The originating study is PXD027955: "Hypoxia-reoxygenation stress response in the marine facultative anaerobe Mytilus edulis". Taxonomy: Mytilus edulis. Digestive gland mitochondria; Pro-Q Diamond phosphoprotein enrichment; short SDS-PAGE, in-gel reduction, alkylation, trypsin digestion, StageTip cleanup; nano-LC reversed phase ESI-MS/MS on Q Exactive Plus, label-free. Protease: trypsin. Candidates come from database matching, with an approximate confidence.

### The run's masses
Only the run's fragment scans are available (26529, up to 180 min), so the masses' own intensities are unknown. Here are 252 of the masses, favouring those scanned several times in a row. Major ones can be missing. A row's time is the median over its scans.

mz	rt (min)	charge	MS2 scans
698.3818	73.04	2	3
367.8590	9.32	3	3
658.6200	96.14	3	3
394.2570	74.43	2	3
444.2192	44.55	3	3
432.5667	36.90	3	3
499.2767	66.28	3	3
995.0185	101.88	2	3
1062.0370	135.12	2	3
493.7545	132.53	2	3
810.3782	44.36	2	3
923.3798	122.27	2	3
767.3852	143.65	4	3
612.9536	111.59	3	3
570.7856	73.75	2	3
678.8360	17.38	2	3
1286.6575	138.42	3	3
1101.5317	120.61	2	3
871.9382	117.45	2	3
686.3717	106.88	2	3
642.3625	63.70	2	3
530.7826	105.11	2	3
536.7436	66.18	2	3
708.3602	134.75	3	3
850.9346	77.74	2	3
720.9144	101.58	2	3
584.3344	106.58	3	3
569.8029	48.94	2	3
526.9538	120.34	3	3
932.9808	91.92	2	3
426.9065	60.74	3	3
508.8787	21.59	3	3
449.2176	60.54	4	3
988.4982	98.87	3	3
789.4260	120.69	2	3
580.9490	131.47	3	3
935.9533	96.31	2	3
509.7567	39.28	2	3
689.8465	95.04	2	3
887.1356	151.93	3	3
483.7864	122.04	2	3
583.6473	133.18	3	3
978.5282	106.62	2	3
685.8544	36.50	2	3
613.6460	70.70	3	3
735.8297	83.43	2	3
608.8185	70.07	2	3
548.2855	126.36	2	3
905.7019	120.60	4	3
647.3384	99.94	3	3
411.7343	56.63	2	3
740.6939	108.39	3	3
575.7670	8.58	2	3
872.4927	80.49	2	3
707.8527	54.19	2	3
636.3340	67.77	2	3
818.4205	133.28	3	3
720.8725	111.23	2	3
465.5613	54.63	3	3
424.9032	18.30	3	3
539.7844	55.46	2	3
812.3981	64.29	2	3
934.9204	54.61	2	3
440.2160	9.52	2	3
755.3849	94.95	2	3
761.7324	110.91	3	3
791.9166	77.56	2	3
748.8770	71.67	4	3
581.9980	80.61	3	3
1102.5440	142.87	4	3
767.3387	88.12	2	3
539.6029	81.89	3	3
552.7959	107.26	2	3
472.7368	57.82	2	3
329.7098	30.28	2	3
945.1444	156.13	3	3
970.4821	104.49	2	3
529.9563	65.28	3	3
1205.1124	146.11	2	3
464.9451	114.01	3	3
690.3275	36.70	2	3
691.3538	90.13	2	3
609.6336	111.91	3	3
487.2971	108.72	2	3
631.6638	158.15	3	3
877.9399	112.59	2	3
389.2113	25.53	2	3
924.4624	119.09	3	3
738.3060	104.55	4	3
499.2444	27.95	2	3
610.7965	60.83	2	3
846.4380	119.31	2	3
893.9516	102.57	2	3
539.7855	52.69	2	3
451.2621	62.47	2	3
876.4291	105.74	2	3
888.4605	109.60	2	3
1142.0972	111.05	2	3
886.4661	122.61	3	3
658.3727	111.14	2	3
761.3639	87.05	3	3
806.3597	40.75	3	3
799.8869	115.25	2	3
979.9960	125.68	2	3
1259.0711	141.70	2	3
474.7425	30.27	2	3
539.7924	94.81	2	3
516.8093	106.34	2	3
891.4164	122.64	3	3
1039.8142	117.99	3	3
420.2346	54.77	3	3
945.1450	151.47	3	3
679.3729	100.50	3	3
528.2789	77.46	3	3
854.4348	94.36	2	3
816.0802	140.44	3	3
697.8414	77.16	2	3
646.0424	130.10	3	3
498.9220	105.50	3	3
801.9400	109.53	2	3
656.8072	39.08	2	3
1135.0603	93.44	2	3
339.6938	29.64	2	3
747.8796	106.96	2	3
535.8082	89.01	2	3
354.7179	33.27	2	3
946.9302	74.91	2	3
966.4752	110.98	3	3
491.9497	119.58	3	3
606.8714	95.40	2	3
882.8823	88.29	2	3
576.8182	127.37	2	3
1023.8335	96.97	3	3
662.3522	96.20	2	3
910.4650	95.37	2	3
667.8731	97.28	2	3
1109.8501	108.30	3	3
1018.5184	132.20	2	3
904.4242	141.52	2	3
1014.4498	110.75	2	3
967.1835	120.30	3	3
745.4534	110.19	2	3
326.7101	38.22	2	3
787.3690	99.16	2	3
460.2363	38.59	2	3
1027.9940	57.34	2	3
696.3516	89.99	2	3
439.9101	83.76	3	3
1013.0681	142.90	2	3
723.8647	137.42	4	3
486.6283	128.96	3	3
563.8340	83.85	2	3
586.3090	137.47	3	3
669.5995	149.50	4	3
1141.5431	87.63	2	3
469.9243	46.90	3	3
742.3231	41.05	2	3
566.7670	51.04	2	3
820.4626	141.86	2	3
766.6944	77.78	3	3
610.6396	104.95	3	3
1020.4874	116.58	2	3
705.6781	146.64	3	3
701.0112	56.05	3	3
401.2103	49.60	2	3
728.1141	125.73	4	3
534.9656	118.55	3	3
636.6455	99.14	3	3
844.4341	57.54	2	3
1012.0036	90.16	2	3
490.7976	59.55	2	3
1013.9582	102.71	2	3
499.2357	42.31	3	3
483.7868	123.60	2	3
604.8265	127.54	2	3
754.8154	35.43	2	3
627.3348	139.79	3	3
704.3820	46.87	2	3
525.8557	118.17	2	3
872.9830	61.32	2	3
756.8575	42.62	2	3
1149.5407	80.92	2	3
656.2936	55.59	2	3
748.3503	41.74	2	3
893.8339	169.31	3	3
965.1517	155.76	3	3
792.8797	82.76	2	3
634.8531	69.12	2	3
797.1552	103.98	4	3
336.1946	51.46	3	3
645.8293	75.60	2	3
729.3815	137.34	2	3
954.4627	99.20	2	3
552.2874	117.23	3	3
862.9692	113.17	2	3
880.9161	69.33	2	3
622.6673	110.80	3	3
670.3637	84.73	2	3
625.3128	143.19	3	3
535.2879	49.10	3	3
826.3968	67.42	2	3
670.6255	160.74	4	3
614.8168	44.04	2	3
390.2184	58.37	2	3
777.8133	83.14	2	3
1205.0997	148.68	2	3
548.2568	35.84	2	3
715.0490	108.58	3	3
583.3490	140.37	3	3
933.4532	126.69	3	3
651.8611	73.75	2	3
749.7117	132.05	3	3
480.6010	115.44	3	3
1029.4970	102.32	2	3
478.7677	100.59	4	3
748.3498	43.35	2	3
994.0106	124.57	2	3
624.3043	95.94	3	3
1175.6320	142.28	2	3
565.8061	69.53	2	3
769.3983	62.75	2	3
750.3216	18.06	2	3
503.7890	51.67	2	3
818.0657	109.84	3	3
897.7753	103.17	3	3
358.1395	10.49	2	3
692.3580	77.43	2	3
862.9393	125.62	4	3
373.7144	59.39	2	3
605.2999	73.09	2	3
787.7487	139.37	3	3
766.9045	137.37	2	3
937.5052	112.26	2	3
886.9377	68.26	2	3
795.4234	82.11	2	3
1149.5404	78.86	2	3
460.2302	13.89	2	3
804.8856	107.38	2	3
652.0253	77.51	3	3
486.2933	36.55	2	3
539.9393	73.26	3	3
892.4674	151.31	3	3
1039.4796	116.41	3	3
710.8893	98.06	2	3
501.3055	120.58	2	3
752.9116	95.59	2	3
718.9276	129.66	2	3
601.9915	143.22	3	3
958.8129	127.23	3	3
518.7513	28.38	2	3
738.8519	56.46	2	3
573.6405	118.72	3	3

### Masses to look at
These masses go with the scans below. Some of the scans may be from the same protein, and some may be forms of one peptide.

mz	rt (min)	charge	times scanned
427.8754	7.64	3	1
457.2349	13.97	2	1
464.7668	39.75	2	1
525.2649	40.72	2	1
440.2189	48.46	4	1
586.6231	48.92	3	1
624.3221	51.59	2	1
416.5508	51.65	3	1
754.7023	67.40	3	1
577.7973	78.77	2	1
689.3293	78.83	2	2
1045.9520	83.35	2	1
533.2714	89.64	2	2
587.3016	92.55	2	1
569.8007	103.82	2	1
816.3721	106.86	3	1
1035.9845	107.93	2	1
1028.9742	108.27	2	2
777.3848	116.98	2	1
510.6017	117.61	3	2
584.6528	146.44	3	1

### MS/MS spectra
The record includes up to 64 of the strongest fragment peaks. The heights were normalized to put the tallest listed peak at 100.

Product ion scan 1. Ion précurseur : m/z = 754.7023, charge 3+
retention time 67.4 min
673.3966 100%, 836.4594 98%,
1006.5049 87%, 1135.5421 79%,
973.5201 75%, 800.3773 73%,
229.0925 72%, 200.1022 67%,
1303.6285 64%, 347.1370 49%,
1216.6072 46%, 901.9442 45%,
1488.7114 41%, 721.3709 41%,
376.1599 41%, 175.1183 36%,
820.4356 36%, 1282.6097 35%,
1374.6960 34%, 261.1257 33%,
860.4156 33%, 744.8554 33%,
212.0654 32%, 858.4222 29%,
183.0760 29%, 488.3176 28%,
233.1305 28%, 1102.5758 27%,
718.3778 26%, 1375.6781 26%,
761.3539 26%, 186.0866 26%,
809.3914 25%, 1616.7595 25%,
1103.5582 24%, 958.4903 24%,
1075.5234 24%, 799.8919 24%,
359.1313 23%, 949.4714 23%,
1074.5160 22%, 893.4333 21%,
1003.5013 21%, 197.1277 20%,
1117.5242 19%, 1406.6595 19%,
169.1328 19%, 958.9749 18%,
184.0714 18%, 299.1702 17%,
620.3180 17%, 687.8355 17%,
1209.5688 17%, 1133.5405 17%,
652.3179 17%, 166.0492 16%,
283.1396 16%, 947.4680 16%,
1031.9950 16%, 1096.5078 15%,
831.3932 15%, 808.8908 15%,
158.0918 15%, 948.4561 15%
What each peak is: y1 +R (175.1183), y4 +SLL (488.3176), y6 +GQ (673.3966), y7 +Y (836.4594), y8 +H (973.5201), y9 +E (1102.5758), y10 +N (1216.6072), y11 +S (1303.6285), y11++ (652.3179), y12 +A (1374.6960), y12++ (687.8355), y13 +N (1488.7114), y13++ (744.8554), y14 +Q (1616.7595), y14++ (808.8908), y15++ +V (858.4222), y16++ +S (901.9442), y17++ +L (958.4903), y18++ +M[Oxidation] (1031.9950), b2 +AQ (200.1022), b3 +M[Oxidation] (347.1370), y1-NH3 (158.0918), y14-H2O++ (799.8919), y14-NH3++ (800.3773), y16-NH3++ (893.4333), y17-H2O++ (949.4714), b2-NH3 (183.0760), b3-CH4SO (283.1396), int. NA (186.0866), int. M[Oxidation]L-CO (233.1305), int. M[Oxidation]L (261.1257), y14++ isotope (809.3914)
First choice: AQM[Oxidation]LSVQNASNEHYGQSLLR
How sure: 99%
Could also be: none close

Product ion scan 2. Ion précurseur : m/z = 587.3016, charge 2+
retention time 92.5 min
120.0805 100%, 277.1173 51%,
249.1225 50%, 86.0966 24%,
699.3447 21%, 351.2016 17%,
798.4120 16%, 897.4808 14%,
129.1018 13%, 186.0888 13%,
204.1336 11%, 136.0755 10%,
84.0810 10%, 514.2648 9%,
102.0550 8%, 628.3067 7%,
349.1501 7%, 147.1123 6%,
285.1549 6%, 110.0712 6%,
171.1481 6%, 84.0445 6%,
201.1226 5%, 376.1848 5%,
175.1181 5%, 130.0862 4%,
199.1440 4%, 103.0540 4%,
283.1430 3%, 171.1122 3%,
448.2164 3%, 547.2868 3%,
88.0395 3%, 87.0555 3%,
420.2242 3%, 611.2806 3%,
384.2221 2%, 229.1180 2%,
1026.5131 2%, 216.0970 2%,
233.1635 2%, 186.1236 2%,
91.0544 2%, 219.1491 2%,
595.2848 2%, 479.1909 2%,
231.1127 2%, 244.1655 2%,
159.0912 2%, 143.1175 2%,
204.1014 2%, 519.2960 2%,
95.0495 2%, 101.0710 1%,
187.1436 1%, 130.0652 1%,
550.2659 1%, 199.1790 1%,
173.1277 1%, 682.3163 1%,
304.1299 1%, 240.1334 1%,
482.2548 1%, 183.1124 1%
What each peak is: y1 +K (147.1123), y2 +G (204.1336), y3 +F (351.2016), y4 +Y (514.2648), y5 +N (628.3067), y6 +A (699.3447), y7 +V (798.4120), y8 +V (897.4808), y9 +E (1026.5131), b2 +FE (277.1173), b3 +V (376.1848), y1-H2O (129.1018), y1-NH3 (130.0862), y2-H2O (186.1236), y5-NH3 (611.2806), y6-NH3 (682.3163), a2 (249.1225), int. VA-CO (143.1175), int. VA (171.1122), int. VV-CO (171.1481), int. AN (186.0888), int. VV (199.1440), int. EV-CO (201.1226), int. EV (229.1180), int. VAN (285.1549), int. ANY (349.1501), int. VVAN (384.2221), int. VANY (448.2164), immonium E-H2O (84.0445), immonium K-NH3 (84.0810), immonium N (87.0555), immonium E (102.0550), immonium F (120.0805), immonium Y (136.0755)
First choice: FEVVANYFGK
How sure: 99%
Could also be: none close

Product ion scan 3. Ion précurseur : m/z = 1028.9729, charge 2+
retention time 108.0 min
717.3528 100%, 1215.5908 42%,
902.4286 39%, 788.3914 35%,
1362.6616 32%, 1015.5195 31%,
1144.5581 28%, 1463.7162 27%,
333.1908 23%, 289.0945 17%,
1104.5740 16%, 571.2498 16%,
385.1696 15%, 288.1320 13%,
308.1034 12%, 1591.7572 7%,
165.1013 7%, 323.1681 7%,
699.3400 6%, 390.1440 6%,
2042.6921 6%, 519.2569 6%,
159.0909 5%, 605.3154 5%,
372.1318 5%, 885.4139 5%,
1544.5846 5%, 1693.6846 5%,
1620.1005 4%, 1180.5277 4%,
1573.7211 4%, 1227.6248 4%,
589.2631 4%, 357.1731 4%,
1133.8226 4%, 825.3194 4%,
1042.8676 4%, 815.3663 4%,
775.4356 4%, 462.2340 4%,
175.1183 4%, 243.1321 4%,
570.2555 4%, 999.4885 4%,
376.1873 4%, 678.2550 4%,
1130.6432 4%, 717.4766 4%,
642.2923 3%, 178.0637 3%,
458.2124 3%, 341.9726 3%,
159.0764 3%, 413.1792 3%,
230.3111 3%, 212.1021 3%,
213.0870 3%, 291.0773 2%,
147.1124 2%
What each peak is: y1 +K (147.1124), y2 +W (333.1908), y3 +E (462.2340), y4 +G (519.2569), y6 +PT (717.3528), y7 +A (788.3914), y8 +N (902.4286), y9 +I (1015.5195), y10 +E (1144.5581), y11 +A (1215.5908), y12 +F (1362.6616), y13 +T (1463.7162), y14 +Q (1591.7572), b2 +AS (159.0764), y6-H2O (699.3400), y8-NH3 (885.4139), b3-H2O (288.1320), b6-NH3 (678.2550), b7-NH3 (825.3194), int. EI (243.1321), int. C[Carbamidomethyl]Q (289.0945), int. FC[Carbamidomethyl] (308.1034), int. EIN (357.1731), int. C[Carbamidomethyl]QT-H2O (372.1318), int. PTGE (385.1696), int. C[Carbamidomethyl]QT (390.1440), int. PTGEW (571.2498), immonium W (159.0909)
First choice: ASFC[Carbamidomethyl]QTFAEINAPTGEWK
How sure: 99%
Could also be: none close

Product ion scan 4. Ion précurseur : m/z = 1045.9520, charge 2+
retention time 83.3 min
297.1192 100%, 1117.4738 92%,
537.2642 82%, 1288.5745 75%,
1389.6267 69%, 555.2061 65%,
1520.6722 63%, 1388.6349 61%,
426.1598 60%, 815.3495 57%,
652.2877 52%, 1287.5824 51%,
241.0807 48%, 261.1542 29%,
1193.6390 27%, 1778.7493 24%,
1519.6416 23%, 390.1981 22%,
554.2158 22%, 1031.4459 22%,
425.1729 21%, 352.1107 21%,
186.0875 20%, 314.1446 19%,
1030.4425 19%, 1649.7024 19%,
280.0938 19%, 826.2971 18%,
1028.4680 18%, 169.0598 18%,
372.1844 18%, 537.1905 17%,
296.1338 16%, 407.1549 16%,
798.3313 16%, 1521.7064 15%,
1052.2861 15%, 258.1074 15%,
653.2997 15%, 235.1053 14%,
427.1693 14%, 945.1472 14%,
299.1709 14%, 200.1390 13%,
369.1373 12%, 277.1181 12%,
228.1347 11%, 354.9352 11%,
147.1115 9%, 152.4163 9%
What each peak is: y1 +K (147.1115), y2 +N (261.1542), y3 +E (390.1981), y4 +F (537.2642), y5 +D (652.2877), y6 +Y (815.3495), y8 +SQ (1030.4425), y9 +S (1117.4738), y11 +GI (1287.5824), y12 +T (1388.6349), b2 +QG (186.0875), b3 +Q (314.1446), y3-H2O (372.1844), y6-NH3 (798.3313), b2-NH3 (169.0598), b3-H2O (296.1338), b3-NH3 (297.1192), b4-H2O (425.1729), b4-NH3 (426.1598), b5-H2O (554.2158), b5-NH3 (555.2061), int. QE (258.1074), int. FE (277.1181), int. QYD (407.1549), y8 isotope (1031.4459), y11 isotope (1288.5745), y12 isotope (1389.6267)
First choice: QGQEEMTGISSQYDFENK
How sure: 99%
Could also be: none close

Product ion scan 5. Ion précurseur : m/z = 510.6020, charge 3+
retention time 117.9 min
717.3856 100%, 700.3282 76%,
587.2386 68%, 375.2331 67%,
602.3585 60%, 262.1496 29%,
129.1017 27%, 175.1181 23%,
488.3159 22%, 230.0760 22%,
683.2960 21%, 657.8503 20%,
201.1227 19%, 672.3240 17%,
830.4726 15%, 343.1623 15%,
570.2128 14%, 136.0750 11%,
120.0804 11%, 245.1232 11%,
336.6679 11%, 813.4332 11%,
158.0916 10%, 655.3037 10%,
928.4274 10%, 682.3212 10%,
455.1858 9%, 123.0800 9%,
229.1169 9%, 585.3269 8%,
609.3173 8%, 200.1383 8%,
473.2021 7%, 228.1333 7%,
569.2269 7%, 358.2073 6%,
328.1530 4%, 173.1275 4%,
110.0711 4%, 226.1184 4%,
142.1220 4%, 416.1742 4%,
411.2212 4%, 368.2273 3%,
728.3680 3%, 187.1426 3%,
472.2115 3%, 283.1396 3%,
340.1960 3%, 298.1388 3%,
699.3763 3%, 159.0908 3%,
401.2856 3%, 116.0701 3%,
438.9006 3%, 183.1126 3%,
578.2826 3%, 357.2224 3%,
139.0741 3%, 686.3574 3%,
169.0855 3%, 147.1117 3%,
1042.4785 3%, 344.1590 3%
What each peak is: y1 +R (175.1181), y2 +S (262.1496), y3 +L (375.2331), y4 +L (488.3159), y5 +N (602.3585), y6 +D (717.3856), y7 +L (830.4726), b4 (416.1742), b6 +GN (587.2386), b7 +I (700.3282), b9 +LD (928.4274), b10 +N (1042.4785), b11++ +L (578.2826), y1-NH3 (158.0916), y2-NH3 (245.1232), y3-H2O (357.2224), y3-NH3 (358.2073), y5-NH3 (585.3269), y6-H2O (699.3763), b5-H2O (455.1858), b6-H2O (569.2269), b6-NH3 (570.2128), b7-NH3 (683.2960), a7 (672.3240), int. LS-CO (173.1275), int. LS-H2O (183.1126), int. NI-CO (200.1383), int. LS (201.1227), int. NI (228.1333), int. LD (229.1169), int. DN (230.0760), int. LDN (343.1623)
First choice: DGDKGNILDNLLSR
How sure: 99%
Could also be: none close

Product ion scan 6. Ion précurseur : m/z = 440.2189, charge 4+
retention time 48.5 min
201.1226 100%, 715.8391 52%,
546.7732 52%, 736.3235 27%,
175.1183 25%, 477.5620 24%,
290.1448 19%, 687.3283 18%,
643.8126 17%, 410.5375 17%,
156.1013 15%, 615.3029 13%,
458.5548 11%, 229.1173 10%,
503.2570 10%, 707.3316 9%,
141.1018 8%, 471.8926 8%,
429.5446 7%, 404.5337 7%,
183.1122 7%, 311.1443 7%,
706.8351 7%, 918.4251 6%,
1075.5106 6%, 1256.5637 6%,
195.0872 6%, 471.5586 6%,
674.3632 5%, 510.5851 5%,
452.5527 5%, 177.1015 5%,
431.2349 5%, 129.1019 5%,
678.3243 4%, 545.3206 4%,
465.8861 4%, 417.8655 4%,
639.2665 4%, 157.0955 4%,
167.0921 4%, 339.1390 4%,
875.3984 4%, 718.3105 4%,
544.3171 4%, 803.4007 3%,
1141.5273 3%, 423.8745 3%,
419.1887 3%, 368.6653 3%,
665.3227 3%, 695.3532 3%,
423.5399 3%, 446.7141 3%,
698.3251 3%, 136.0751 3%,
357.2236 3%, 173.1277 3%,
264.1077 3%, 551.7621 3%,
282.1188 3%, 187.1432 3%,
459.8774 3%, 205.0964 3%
What each peak is: y1 +R (175.1183), y2 +D (290.1448), y3 +E (419.1887), y5 +GY (639.2665), y6 +P (736.3235), y6++ (368.6653), y7++ +R (446.7141), y8++ +I (503.2570), y9++ +S (546.7732), y10++ +H (615.3029), y10+++ (410.5375), y11++ +G (643.8126), y11+++ (429.5446), y12++ +S (687.3283), y12+++ (458.5548), y13++ +G (715.8391), y13+++ (477.5620), y14+++ +V (510.5851), b2 +DI (229.1173), y6-H2O (718.3105), y7-NH3 (875.3984), y9-NH3 (1075.5106), y12-H2O++ (678.3243), y13-H2O++ (706.8351), y13-NH3++ (707.3316), a2 (201.1226), int. VG-CO (129.1019), int. VG (157.0955), int. GH-CO (167.0921), int. GH (195.0872), int. SGH-H2O (264.1077), int. SGH (282.1188), int. GSGH (339.1390), int. SIR (357.2236), immonium Y (136.0751)
First choice: DIVGSGHSIRPGYEDR
How sure: 99%
Could also be: none close

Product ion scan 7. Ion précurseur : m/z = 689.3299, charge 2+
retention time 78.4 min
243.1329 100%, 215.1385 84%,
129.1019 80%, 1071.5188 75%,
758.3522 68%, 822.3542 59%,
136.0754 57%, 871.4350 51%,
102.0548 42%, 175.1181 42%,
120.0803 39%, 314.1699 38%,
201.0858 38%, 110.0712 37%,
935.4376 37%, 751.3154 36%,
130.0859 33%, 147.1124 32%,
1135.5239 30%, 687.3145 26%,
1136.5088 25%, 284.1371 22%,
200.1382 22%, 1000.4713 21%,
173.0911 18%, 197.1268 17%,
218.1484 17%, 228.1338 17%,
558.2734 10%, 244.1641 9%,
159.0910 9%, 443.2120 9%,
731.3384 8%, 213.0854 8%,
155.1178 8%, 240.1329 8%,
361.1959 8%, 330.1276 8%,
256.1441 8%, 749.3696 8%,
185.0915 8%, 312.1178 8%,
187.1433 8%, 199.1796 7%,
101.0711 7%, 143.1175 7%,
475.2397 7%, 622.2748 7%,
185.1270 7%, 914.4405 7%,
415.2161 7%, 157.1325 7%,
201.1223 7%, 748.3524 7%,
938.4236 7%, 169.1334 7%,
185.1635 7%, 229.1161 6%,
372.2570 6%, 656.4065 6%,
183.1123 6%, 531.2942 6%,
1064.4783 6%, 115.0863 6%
What each peak is: y1 +R (175.1181), y2 +W (361.1959), y3 +N (475.2397), y4 +M[Oxidation] (622.2748), y5 +E (751.3154), y6 +A (822.3542), y7 +L (935.4376), y8 +E (1064.4783), y9 +A (1135.5239), b2 +LE (243.1329), b3 +A (314.1699), b4 +E (443.2120), y4-CH4SO (558.2734), y5-CH4SO (687.3145), y6-CH4SO (758.3522), y7-CH4SO (871.4350), y9-CH4SO (1071.5188), a2 (215.1385), a4 (415.2161), int. EAE-H2O (312.1178), int. EAE (330.1276), immonium E (102.0548), immonium W (159.0910)
First choice: LEAELAEM[Oxidation]NWR
How sure: 99%
Could also be: none close

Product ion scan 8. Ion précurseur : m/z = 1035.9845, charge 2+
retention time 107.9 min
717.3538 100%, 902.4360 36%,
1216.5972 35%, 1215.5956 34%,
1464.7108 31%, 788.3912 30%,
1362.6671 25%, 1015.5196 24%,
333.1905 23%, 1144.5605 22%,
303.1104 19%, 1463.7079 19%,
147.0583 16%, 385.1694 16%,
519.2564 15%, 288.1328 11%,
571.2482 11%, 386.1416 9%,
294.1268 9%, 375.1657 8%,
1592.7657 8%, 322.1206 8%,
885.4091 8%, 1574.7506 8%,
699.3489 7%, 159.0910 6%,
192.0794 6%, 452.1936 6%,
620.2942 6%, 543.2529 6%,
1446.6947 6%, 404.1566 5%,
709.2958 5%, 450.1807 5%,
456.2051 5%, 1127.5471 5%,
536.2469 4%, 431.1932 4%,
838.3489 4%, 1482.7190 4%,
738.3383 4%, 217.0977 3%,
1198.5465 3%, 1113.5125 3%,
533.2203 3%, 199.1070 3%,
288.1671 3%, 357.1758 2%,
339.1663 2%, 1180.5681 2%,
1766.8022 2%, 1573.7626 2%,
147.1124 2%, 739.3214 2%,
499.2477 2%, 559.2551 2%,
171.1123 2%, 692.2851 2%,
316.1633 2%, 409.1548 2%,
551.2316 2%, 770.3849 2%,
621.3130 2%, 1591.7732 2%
Against scan 3, the neutral mass is about 14.02 Da heavier. Recurring here: scan 3's y7, y8, y9, y10, y11, y12, y13 and y14.
What each peak is: y1 +K (147.1124), y2 +W (333.1905), y4 +GE (519.2564), y6 +PT (717.3538), y7 +A (788.3912), y8 +N (902.4360), y9 +I (1015.5196), y10 +E (1144.5605), y11 +A (1215.5956), y12 +F (1362.6671), y13 +T (1463.7079), y14 +Q (1591.7732), b6 (709.2958), y2-NH3 (316.1633), y6-H2O (699.3489), y7-H2O (770.3849), y8-NH3 (885.4091), y13-NH3 (1446.6947), y14-H2O (1573.7626), y14-NH3 (1574.7506), b3-H2O (288.1328), b7-H2O (838.3489), int. PT-CO (171.1123), int. PT (199.1070), int. FC[Propionamide]-CO (294.1268), int. C[Propionamide]Q (303.1104), int. FC[Propionamide] (322.1206), int. EIN-H2O (339.1663), int. EIN (357.1758), int. PTGE (385.1694), int. C[Propionamide]QT (404.1566), int. SFC[Propionamide] (409.1548), int. FC[Propionamide]Q (450.1807), int. PTGEW (571.2482), immonium W (159.0910), y11 isotope (1216.5972), y13 isotope (1464.7108)
First choice: ASFC[Propionamide]QTFAEINAPTGEWK
How sure: 75%
Could also be: something else (25%)

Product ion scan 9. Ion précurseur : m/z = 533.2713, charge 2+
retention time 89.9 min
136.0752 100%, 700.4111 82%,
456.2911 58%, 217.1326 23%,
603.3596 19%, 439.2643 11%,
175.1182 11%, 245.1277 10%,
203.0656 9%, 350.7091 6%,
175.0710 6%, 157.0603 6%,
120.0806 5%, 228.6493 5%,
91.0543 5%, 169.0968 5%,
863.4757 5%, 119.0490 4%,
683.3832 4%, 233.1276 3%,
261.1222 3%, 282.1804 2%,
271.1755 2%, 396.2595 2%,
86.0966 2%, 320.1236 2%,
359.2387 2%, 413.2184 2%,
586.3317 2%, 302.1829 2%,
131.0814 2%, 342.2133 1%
What each peak is: y1 +R (175.1182), y3 +AL (359.2387), y4 +P (456.2911), y4++ (228.6493), y5 +F (603.3596), y5++ (302.1829), y6 +P (700.4111), y6++ (350.7091), y7 +Y (863.4757), b2 +SD (203.0656), y2-NH3 (271.1755), y3-NH3 (342.2133), y4-NH3 (439.2643), y5-NH3 (586.3317), y6-NH3 (683.3832), a2 (175.0710), int. PA (169.0968), int. PF-CO (217.1326), int. YP-CO (233.1276), int. PF (245.1277), int. YP (261.1222), int. PAL (282.1804), int. PFPA (413.2184), immonium L/I (86.0966), immonium F (120.0806), immonium Y (136.0752)
First choice: SDYPFPALR
How sure: 99%
Could also be: none close

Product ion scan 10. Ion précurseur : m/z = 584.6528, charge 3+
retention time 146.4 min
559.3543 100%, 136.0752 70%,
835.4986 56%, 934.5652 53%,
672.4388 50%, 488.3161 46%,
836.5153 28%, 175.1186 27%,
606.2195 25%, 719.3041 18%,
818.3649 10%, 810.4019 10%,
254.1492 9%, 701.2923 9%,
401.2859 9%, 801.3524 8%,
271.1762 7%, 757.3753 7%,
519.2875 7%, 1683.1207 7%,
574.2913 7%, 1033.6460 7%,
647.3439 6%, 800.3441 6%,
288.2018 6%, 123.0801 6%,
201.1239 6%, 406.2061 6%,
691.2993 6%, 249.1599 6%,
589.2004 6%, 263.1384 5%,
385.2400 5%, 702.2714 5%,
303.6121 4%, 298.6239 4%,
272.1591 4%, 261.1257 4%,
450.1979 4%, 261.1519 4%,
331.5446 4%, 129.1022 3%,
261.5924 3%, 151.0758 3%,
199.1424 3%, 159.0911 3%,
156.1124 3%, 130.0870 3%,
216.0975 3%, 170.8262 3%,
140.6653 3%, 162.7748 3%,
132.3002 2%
What each peak is: y1 +R (175.1186), y2 +I (288.2018), y3 +L (401.2859), y4 +S (488.3161), y5 +A (559.3543), y6 +L (672.4388), y7 +Y (835.4986), y8 +V (934.5652), y9 +V (1033.6460), b2 +TN (216.0975), b5 +DQM[Oxidation] (606.2195), b6 +L (719.3041), b7 +V (818.3649), y2-NH3 (271.1762), b5-NH3 (589.2004), b6-H2O (701.2923), b6-NH3 (702.2714), b7-NH3 (801.3524), int. VV (199.1424), int. SL (201.1239), int. LAS-H2O (254.1492), int. M[Oxidation]L (261.1257), int. VY (263.1384), int. LAS (272.1591), immonium Y (136.0752)
First choice: TNDQM[Oxidation]LVVYLASLIR
How sure: 99%
Could also be: none close

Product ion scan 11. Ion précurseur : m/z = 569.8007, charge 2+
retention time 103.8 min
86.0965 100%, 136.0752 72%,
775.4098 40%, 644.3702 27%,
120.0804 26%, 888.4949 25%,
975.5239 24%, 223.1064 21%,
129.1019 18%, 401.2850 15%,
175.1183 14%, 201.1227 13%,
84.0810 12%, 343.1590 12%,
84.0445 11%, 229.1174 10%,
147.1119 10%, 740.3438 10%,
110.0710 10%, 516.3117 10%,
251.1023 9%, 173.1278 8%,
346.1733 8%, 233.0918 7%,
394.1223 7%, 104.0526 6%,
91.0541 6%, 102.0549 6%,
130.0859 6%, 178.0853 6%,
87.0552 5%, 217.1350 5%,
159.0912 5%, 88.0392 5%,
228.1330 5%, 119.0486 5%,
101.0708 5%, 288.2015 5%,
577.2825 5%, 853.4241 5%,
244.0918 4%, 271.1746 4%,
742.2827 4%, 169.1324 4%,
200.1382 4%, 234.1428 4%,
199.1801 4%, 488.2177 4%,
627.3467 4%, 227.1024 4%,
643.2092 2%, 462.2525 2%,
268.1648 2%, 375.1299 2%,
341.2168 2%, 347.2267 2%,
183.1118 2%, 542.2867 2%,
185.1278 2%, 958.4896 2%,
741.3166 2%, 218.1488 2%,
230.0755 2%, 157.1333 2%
What each peak is: y1 +R (175.1183), y2 +L (288.2015), y3 +I (401.2850), y4 +D (516.3117), y5 +Q (644.3702), y6 +M (775.4098), y7 +L (888.4949), y8 +S (975.5239), b2 +YS (251.1023), y2-NH3 (271.1746), y5-NH3 (627.3467), y8-NH3 (958.4896), b2-H2O (233.0918), b3-H2O (346.1733), a2 (223.1064), int. SL-CO (173.1278), int. SL-H2O (183.1118), int. SL (201.1227), int. DI (229.1174), int. QD (244.0918), int. MQD (375.1299), int. LMQD (488.2177), immonium Q-NH3 (84.0445), immonium L/I (86.0965), immonium D (88.0392), immonium Q (101.0708), immonium M (104.0526), immonium Y (136.0752)
First choice: YSLMQDILR
How sure: 99%
Could also be: none close

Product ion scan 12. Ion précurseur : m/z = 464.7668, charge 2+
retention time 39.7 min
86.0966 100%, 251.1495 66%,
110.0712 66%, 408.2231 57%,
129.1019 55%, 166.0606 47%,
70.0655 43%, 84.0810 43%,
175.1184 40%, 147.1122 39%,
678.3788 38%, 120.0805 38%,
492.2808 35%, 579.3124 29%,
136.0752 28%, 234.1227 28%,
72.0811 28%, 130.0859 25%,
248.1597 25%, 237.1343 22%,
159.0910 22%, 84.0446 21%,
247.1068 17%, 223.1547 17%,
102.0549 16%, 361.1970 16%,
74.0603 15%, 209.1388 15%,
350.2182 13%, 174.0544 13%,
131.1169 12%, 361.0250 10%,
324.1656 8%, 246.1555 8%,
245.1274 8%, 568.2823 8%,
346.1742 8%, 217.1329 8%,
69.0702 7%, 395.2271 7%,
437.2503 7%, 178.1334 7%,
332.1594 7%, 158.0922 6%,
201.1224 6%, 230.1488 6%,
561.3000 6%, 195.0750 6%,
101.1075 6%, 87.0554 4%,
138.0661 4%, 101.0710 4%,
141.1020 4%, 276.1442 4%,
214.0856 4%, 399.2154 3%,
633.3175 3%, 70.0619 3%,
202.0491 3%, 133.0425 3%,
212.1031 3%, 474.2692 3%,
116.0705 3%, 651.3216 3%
What each peak is: y1 +K (147.1122), y2 +T (248.1597), y3 +F (395.2271), y4 +P (492.2808), y5 +S (579.3124), y6 +V (678.3788), y7++ +H (408.2231), b2 +IH (251.1495), b3 +V (350.2182), b4 +S (437.2503), y1-H2O (129.1019), y1-NH3 (130.0859), y2-H2O (230.1488), y4-H2O (474.2692), y5-H2O (561.3000), y7-H2O++ (399.2154), a2 (223.1547), int. HV-CO (209.1388), int. PF-CO (217.1329), int. HV (237.1343), int. PF (245.1274), int. HVS (324.1656), int. SPF (332.1594), int. PFT (346.1742), immonium P (70.0655), immonium V (72.0811), immonium T (74.0603), immonium K-NH3 (84.0810), immonium L/I (86.0966), immonium K (101.1075), immonium H (110.0712), immonium F (120.0805)
First choice: IHVSPFTK
How sure: 99%
Could also be: none close

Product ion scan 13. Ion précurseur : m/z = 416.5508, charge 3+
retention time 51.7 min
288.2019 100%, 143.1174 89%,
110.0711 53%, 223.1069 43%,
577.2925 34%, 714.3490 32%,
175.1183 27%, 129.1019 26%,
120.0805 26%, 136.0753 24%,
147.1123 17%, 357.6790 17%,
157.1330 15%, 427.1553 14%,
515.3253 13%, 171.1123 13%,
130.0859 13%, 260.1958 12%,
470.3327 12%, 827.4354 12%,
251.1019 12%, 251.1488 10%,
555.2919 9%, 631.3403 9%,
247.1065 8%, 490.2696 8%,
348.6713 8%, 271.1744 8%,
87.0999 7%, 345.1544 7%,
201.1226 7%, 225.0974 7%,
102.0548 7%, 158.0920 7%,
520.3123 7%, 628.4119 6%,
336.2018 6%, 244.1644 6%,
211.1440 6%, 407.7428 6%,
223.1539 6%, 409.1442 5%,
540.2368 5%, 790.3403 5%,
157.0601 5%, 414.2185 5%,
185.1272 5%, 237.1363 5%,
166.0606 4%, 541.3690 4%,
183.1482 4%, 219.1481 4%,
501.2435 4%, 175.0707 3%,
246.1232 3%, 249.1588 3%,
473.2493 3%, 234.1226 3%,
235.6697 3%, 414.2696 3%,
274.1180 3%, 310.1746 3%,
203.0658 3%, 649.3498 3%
What each peak is: y1 +R (175.1183), y2 +I (288.2019), y5 +SSD (577.2925), y6 +H (714.3490), y6++ (357.6790), y7 +L (827.4354), y7++ (414.2185), b2 +GL (171.1123), y1-NH3 (158.0920), y2-NH3 (271.1744), y6-H2O++ (348.6713), a2 (143.1174), int. SS-H2O (157.0601), int. SS (175.0707), int. LS (201.1226), int. SD (203.0658), int. SY-CO (223.1069), int. LH-CO (223.1539), int. HS (225.0974), int. SY (251.1019), int. LH (251.1488), int. HSSD (427.1553), int. SYLH (501.2435), immonium H (110.0711), immonium Y (136.0753)
First choice: GLSYLHSSDIR
How sure: 99%
Could also be: none close

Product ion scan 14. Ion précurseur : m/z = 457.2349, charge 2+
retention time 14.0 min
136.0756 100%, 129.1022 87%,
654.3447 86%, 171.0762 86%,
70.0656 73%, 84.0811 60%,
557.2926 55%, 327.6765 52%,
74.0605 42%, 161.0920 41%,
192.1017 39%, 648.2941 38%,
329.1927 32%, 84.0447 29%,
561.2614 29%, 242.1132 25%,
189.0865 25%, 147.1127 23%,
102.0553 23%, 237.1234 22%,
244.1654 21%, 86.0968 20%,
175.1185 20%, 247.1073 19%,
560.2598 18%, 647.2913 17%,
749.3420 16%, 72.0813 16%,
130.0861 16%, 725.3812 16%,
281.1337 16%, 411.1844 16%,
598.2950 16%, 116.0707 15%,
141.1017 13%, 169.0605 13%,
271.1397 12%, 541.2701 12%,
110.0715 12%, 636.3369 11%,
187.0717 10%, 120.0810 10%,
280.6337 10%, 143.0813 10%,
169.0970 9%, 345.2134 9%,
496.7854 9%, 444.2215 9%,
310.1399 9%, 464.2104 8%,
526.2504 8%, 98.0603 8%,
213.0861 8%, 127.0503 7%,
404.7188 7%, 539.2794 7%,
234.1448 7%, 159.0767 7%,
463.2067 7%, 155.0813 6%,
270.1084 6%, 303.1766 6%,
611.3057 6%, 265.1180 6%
What each peak is: y1 +K (147.1127), y2 +P (244.1654), y3 +T (345.2134), y5 +PD (557.2926), y6 +P (654.3447), y6++ (327.6765), y7 +A (725.3812), b2 +TS (189.0865), y1-H2O (129.1022), y1-NH3 (130.0861), y5-H2O (539.2794), y6-H2O (636.3369), b2-H2O (171.0762), b3-H2O (242.1132), b8-H2O (749.3420), a1 (74.0605), a2 (161.0920), int. AP-CO (141.1017), int. SA (159.0767), int. AP (169.0970), int. PD (213.0861), int. PPD (310.1399), int. PPDT (411.1844), immonium P (70.0656), immonium K-NH3 (84.0811)
First choice: TSAPPDTPK
How sure: 99%
Could also be: none close

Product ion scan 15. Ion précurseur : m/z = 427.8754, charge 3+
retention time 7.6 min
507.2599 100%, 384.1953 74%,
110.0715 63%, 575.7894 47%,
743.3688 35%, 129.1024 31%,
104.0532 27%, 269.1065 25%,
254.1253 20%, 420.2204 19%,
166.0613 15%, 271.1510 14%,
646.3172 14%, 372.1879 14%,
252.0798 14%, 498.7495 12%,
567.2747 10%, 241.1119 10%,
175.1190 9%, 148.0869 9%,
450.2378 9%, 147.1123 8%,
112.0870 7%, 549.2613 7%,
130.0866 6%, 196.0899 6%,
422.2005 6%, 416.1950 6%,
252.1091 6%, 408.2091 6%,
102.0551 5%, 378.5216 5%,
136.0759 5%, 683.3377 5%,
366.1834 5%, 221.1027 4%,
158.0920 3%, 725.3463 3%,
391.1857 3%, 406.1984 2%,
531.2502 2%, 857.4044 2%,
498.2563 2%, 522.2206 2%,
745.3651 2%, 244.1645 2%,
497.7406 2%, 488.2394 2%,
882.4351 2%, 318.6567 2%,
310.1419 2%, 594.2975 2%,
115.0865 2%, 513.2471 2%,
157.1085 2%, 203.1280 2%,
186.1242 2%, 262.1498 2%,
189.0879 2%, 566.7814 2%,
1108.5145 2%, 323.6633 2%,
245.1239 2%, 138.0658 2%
What each peak is: y1 +R (175.1190), y2 +S (262.1498), y4 +GT (420.2204), y5 +E (549.2613), y6 +P (646.3172), y6++ (323.6633), y7 +P (743.3688), y7++ (372.1879), y8++ +R (450.2378), y9++ +N (507.2599), y10++ +H (575.7894), y10+++ (384.1953), b2 +MH (269.1065), b5++ +NRP (318.6567), y1-H2O (157.1085), y1-NH3 (158.0920), y2-NH3 (245.1239), y5-H2O (531.2502), y8-NH3 (882.4351), y9-H2O++ (498.2563), y9-NH3++ (498.7495), y10-H2O++ (566.7814), y10-NH3++ (567.2747), b4-NH3 (522.2206), b5-NH3++ (310.1419), a2 (241.1119), precursor-NH3+++ (422.2005), int. TS (189.0879), int. HN (252.1091), int. NR (271.1510), int. HNR (408.2091), immonium E (102.0551), immonium M (104.0532), immonium H (110.0715), immonium R-NH3 (112.0870)
First choice: MHNRPPEGTSR
How sure: 99%
Could also be: none close

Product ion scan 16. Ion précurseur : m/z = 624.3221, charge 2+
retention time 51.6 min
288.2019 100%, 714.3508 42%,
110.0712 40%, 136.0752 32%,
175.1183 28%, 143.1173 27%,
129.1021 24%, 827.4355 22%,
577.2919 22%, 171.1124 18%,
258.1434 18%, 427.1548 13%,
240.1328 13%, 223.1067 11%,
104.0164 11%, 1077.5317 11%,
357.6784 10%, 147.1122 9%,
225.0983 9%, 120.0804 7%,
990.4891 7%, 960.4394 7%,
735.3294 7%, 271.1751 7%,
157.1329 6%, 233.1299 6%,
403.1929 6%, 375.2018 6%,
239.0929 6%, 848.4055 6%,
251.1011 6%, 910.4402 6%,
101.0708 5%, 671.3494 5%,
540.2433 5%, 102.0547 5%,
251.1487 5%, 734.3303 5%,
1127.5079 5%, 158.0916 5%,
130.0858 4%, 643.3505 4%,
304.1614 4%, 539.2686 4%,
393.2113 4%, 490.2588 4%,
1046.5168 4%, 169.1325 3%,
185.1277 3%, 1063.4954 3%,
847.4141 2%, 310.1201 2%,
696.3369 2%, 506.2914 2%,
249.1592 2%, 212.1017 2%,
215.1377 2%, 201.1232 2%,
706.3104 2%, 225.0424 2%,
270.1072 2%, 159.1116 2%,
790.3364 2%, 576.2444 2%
Same neutral mass as scan 13, in a different charge state and at about the same time. Shared peaks include that scan's b2, y1, y2, y5, y6, y6++ and y7.
What each peak is: y1 +R (175.1183), y2 +I (288.2019), y4 +SD (490.2588), y5 +S (577.2919), y6 +H (714.3508), y6++ (357.6784), y7 +L (827.4355), y8 +Y (990.4891), y9 +S (1077.5317), y9++ (539.2686), b2 +GL (171.1124), b3 +S (258.1434), b6 +YLH (671.3494), b9 +SSD (960.4394), y1-NH3 (158.0916), y2-NH3 (271.1751), y6-H2O (696.3369), b3-H2O (240.1328), b4-H2O (403.1929), a2 (143.1173), a6 (643.3505), int. LS (201.1232), int. SY-CO (223.1067), int. HS (225.0983), int. SY (251.1011), int. LH (251.1487), int. HSSD (427.1548), immonium H (110.0712), immonium Y (136.0752)
First choice: GLSYLHSSDIR
How sure: 99%
Could also be: none close

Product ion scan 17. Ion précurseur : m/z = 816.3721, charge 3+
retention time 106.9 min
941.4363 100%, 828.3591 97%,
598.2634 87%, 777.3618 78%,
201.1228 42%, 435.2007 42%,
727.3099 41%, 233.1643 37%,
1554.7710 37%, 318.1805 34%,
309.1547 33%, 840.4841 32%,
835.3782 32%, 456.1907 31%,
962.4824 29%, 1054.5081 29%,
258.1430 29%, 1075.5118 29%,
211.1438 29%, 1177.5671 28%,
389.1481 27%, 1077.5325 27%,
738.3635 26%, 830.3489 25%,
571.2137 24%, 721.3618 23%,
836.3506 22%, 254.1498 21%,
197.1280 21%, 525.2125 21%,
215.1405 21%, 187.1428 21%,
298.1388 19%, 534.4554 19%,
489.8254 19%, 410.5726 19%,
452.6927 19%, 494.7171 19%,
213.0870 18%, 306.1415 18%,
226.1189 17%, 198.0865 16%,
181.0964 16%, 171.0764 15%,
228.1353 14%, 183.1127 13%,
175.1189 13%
What each peak is: y3 +C[Carbamidomethyl]QK (435.2007), y4 +Y (598.2634), y5 +E (727.3099), y6 +T (828.3591), y7 +I (941.4363), y8 +I (1054.5081), y13++ (835.3782), b3 +FLG (318.1805), b7 (777.3618), y2-NH3 (258.1430), a2 (233.1643), int. IT-CO (187.1428), int. IT-H2O (197.1280), int. DP (213.0870), int. IT (215.1405), int. PPN (309.1547), int. C[Carbamidomethyl]ID (389.1481), int. PPNM[Oxidation] (456.1907)
First choice: FLGAC[Carbamidomethyl]IDPPNM[Oxidation]C[Carbamidomethyl]IITEYC[Carbamidomethyl]QK at M+1
How sure: 85%
Could also be: something else (15%)

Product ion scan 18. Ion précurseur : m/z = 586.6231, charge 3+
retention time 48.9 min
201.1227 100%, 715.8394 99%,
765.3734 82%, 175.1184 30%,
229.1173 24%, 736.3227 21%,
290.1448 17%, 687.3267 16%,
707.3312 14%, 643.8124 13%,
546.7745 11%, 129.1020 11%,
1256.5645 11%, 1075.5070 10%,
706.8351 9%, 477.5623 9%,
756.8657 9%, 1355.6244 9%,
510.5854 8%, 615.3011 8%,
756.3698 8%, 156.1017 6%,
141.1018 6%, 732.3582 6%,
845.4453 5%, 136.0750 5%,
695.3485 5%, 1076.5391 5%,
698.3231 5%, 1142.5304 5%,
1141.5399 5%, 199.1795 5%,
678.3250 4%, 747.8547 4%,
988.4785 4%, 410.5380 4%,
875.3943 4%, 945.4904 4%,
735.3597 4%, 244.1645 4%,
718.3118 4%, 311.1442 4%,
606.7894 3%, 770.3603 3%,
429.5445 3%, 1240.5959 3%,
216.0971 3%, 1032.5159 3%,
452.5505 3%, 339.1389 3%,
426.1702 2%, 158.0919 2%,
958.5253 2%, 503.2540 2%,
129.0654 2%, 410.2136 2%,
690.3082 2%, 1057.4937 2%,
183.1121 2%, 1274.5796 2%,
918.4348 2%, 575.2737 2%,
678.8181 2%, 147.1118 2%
Same neutral mass as scan 6, in a different charge state and at about the same time. Recurring here: that scan's y8++, y9++, y10++, y11++, y12++, y13++, y13+++ and y14+++.
What each peak is: y1 +R (175.1184), y2 +D (290.1448), y6 (736.3227), y8++ +IR (503.2540), y9++ +S (546.7745), y10++ +H (615.3011), y11++ +G (643.8124), y12++ +S (687.3267), y13++ +G (715.8394), y13+++ (477.5623), y14++ +V (765.3734), y14+++ (510.5854), b2 +DI (229.1173), y1-NH3 (158.0919), y6-H2O (718.3118), y7-NH3 (875.3943), y8-NH3 (988.4785), y9-NH3 (1075.5070), y10-NH3++ (606.7894), y12-H2O++ (678.3250), y12-NH3++ (678.8181), y13-H2O++ (706.8351), y13-NH3++ (707.3312), y14-H2O++ (756.3698), y14-NH3++ (756.8657), a2 (201.1227), int. GSGH (339.1389), immonium Y (136.0750)
First choice: DIVGSGHSIRPGYEDR
How sure: 99%
Could also be: none close

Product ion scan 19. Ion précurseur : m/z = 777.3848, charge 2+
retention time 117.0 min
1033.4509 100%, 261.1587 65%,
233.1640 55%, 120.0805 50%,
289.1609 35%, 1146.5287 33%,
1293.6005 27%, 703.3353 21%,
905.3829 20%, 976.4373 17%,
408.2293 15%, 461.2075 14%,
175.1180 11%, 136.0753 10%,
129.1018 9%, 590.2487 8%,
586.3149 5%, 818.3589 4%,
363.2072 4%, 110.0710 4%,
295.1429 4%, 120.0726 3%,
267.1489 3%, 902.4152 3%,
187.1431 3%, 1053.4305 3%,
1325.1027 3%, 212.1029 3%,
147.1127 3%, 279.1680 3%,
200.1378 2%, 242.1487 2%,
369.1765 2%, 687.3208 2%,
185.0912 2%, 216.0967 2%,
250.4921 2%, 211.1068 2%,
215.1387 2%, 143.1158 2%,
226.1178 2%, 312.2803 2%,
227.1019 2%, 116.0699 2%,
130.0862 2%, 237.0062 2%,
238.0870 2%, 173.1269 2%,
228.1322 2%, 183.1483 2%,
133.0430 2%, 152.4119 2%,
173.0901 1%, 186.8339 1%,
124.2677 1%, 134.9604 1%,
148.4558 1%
What each peak is: y1 +R (175.1180), y2 +N (289.1609), y4 +GD (461.2075), y5 +E (590.2487), y6 +L (703.3353), y7 +D (818.3589), y8 +S (905.3829), y9 +A (976.4373), y10 +G (1033.4509), y11 +I (1146.5287), y12 +F (1293.6005), b2 +IF (261.1587), b3 +F (408.2293), a2 (233.1640), int. GAS (216.0967), int. IGA (242.1487), int. FF-CO (267.1489), int. FF (295.1429), immonium F (120.0805)
First choice: IFFIGASDLEGDNR
How sure: 99%
Could also be: none close

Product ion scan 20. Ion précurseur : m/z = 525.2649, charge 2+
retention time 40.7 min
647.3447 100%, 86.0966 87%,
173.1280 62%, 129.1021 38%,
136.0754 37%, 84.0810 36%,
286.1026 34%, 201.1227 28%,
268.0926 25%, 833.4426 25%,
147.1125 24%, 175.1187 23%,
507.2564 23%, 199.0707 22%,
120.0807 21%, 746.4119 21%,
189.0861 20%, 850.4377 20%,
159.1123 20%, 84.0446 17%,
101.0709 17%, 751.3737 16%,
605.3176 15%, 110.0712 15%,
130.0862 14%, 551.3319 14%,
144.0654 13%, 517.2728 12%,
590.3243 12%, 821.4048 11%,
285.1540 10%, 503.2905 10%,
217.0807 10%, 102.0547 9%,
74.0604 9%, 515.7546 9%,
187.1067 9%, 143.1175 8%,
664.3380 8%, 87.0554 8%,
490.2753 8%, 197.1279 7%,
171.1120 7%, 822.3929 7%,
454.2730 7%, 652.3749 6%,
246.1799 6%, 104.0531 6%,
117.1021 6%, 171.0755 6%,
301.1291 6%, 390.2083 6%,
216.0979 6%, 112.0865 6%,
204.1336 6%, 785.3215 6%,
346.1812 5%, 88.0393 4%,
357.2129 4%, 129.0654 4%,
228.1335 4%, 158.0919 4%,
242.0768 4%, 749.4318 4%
What each peak is: y1 +R (175.1187), y3 +SQ (390.2083), y4 +L (503.2905), y5 +S (590.3243), y6 +G (647.3447), y7 +V (746.4119), y8 +S (833.4426), b2 +DT (217.0807), y1-NH3 (158.0919), b2-H2O (199.0707), b3-H2O (286.1026), a1 (88.0393), a2 (189.0861), int. VGSL (357.2129), immonium T (74.0604), immonium Q-NH3 (84.0446), immonium L/I (86.0966), immonium Q (101.0709), immonium R-NH3 (112.0865)
First choice: DTSVGSLSQR
How sure: 99%
Could also be: none close

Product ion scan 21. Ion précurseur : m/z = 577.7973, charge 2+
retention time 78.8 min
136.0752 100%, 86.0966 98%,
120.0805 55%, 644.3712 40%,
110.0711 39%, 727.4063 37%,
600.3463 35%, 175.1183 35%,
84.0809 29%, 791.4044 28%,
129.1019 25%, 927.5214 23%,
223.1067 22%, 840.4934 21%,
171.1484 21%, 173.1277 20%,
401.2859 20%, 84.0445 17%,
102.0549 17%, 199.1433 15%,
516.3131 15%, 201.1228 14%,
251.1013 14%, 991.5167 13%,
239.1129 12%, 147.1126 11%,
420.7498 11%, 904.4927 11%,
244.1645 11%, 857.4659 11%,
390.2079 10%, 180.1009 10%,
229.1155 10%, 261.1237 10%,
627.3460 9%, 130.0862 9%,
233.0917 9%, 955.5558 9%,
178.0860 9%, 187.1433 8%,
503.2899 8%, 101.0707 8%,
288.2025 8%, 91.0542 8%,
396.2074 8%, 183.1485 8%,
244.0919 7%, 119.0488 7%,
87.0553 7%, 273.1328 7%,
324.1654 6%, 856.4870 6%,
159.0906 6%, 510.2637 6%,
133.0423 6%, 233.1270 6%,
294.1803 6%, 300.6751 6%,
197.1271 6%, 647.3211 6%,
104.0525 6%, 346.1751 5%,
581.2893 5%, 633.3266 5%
Relative to scan 11, this peptide measures about 15.99 Da heavier. Shared peaks include that scan's b2, y1, y2, y3, y4 and y5. Shifted by that mass: that scan's y6 to 791.4044, y7 to 904.4927, y8 to 991.5167.
What each peak is: y1 +R (175.1183), y2 +L (288.2025), y3 +I (401.2859), y4 +D (516.3131), y5 +Q (644.3712), y6 +M[Oxidation] (791.4044), y6++ (396.2074), y7 +L (904.4927), y8 +S (991.5167), b2 +YS (251.1013), y5-NH3 (627.3460), y6-CH4SO (727.4063), y7-CH4SO (840.4934), y8-CH4SO (927.5214), b2-H2O (233.0917), b3-H2O (346.1751), a2 (223.1067), int. SL-CO (173.1277), int. SL (201.1228), int. DI (229.1155), int. QD (244.0919), int. LM[Oxidation] (261.1237), immonium Q-NH3 (84.0445), immonium L/I (86.0966), immonium Q (101.0707), immonium M (104.0525), immonium Y (136.0752)
First choice: YSLM[Oxidation]QDILR
How sure: 99%
Could also be: none close

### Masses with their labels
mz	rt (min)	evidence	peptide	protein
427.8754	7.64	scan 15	MHNRPPEGTSR	Guanylate cyclase (A0A8S3TZ56)
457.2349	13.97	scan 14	TSAPPDTPK	Guanylate cyclase (A0A8S3TZ56)
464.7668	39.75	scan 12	IHVSPFTK	Guanylate cyclase (A0A8S3TZ56)
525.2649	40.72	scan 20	DTSVGSLSQR	PSMD7 (A0A8S3RNU0)
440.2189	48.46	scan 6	DIVGSGHSIRPGYEDR	Uncharacterized protein (A0A8S3QT49)
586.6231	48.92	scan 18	DIVGSGHSIRPGYEDR	Uncharacterized protein (A0A8S3QT49)
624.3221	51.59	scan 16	GLSYLHSSDIR	Guanylate cyclase (A0A8S3TZ56)
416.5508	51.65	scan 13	GLSYLHSSDIR	Guanylate cyclase (A0A8S3TZ56)
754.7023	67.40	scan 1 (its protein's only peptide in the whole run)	AQM[Oxidation]LSVQNASNEHYGQSLLR	Choline/ethanolamine transporter FLVCR1 (A0A8S3QGC6) (rests on one peptide)
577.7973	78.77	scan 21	YSLM[Oxidation]QDILR	Guanylate cyclase (A0A8S3TZ56)
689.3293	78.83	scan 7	LEAELAEM[Oxidation]NWR	Guanylate cyclase (A0A8S3TZ56)
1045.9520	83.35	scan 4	QGQEEMTGISSQYDFENK	Uncharacterized protein (A0A8S3QT49)
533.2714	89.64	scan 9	SDYPFPALR	Uncharacterized protein (A0A8S3QT49)
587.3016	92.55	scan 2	FEVVANYFGK	Guanylate cyclase (A0A8S3TZ56)
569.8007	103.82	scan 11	YSLMQDILR	Guanylate cyclase (A0A8S3TZ56)
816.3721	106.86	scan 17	FLGAC[Carbamidomethyl]IDPPNM[Oxidation]C[Carbamidomethyl]IITEYC[Carbamidomethyl]QK at M+1	Guanylate cyclase (A0A8S3TZ56)
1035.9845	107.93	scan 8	ASFC[Propionamide]QTFAEINAPTGEWK (uncertain)	Uncharacterized protein (A0A8S3QT49), if the peptide is right
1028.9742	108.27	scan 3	ASFC[Carbamidomethyl]QTFAEINAPTGEWK	Uncharacterized protein (A0A8S3QT49)
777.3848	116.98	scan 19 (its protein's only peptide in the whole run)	IFFIGASDLEGDNR	C-type lectin domain-containing protein (A0A8S3RBN3) (rests on one peptide)
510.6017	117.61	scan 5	DGDKGNILDNLLSR	Guanylate cyclase (A0A8S3TZ56)
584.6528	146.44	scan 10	TNDQM[Oxidation]LVVYLASLIR	PSMD7 (A0A8S3RNU0)

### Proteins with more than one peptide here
- Scans 2, 5, 7, 11, 12, 13, 14, 15, 16, 17 and 21: 9 peptides of Guanylate cyclase (MEDL_48996, A0A8S3TZ56). These scans cover residues 404-413, 432-440, 484-494, 593-612, 632-651, 707-717, 806-819 and 1014-1021 of its 1066 residues.
- Scans 3, 4, 6, 9 and 18: 4 peptides of Uncharacterized protein (MEDL_11222, A0A8S3QT49). These scans cover residues 438-462, 495-512 and 560-577 of its 1413 residues. Scan 8 may belong here too.
- Scans 10 and 20: 2 peptides of PSMD7 (MEDL_22434, A0A8S3RNU0). These scans cover residues 106-115 and 178-192 of its 258 residues.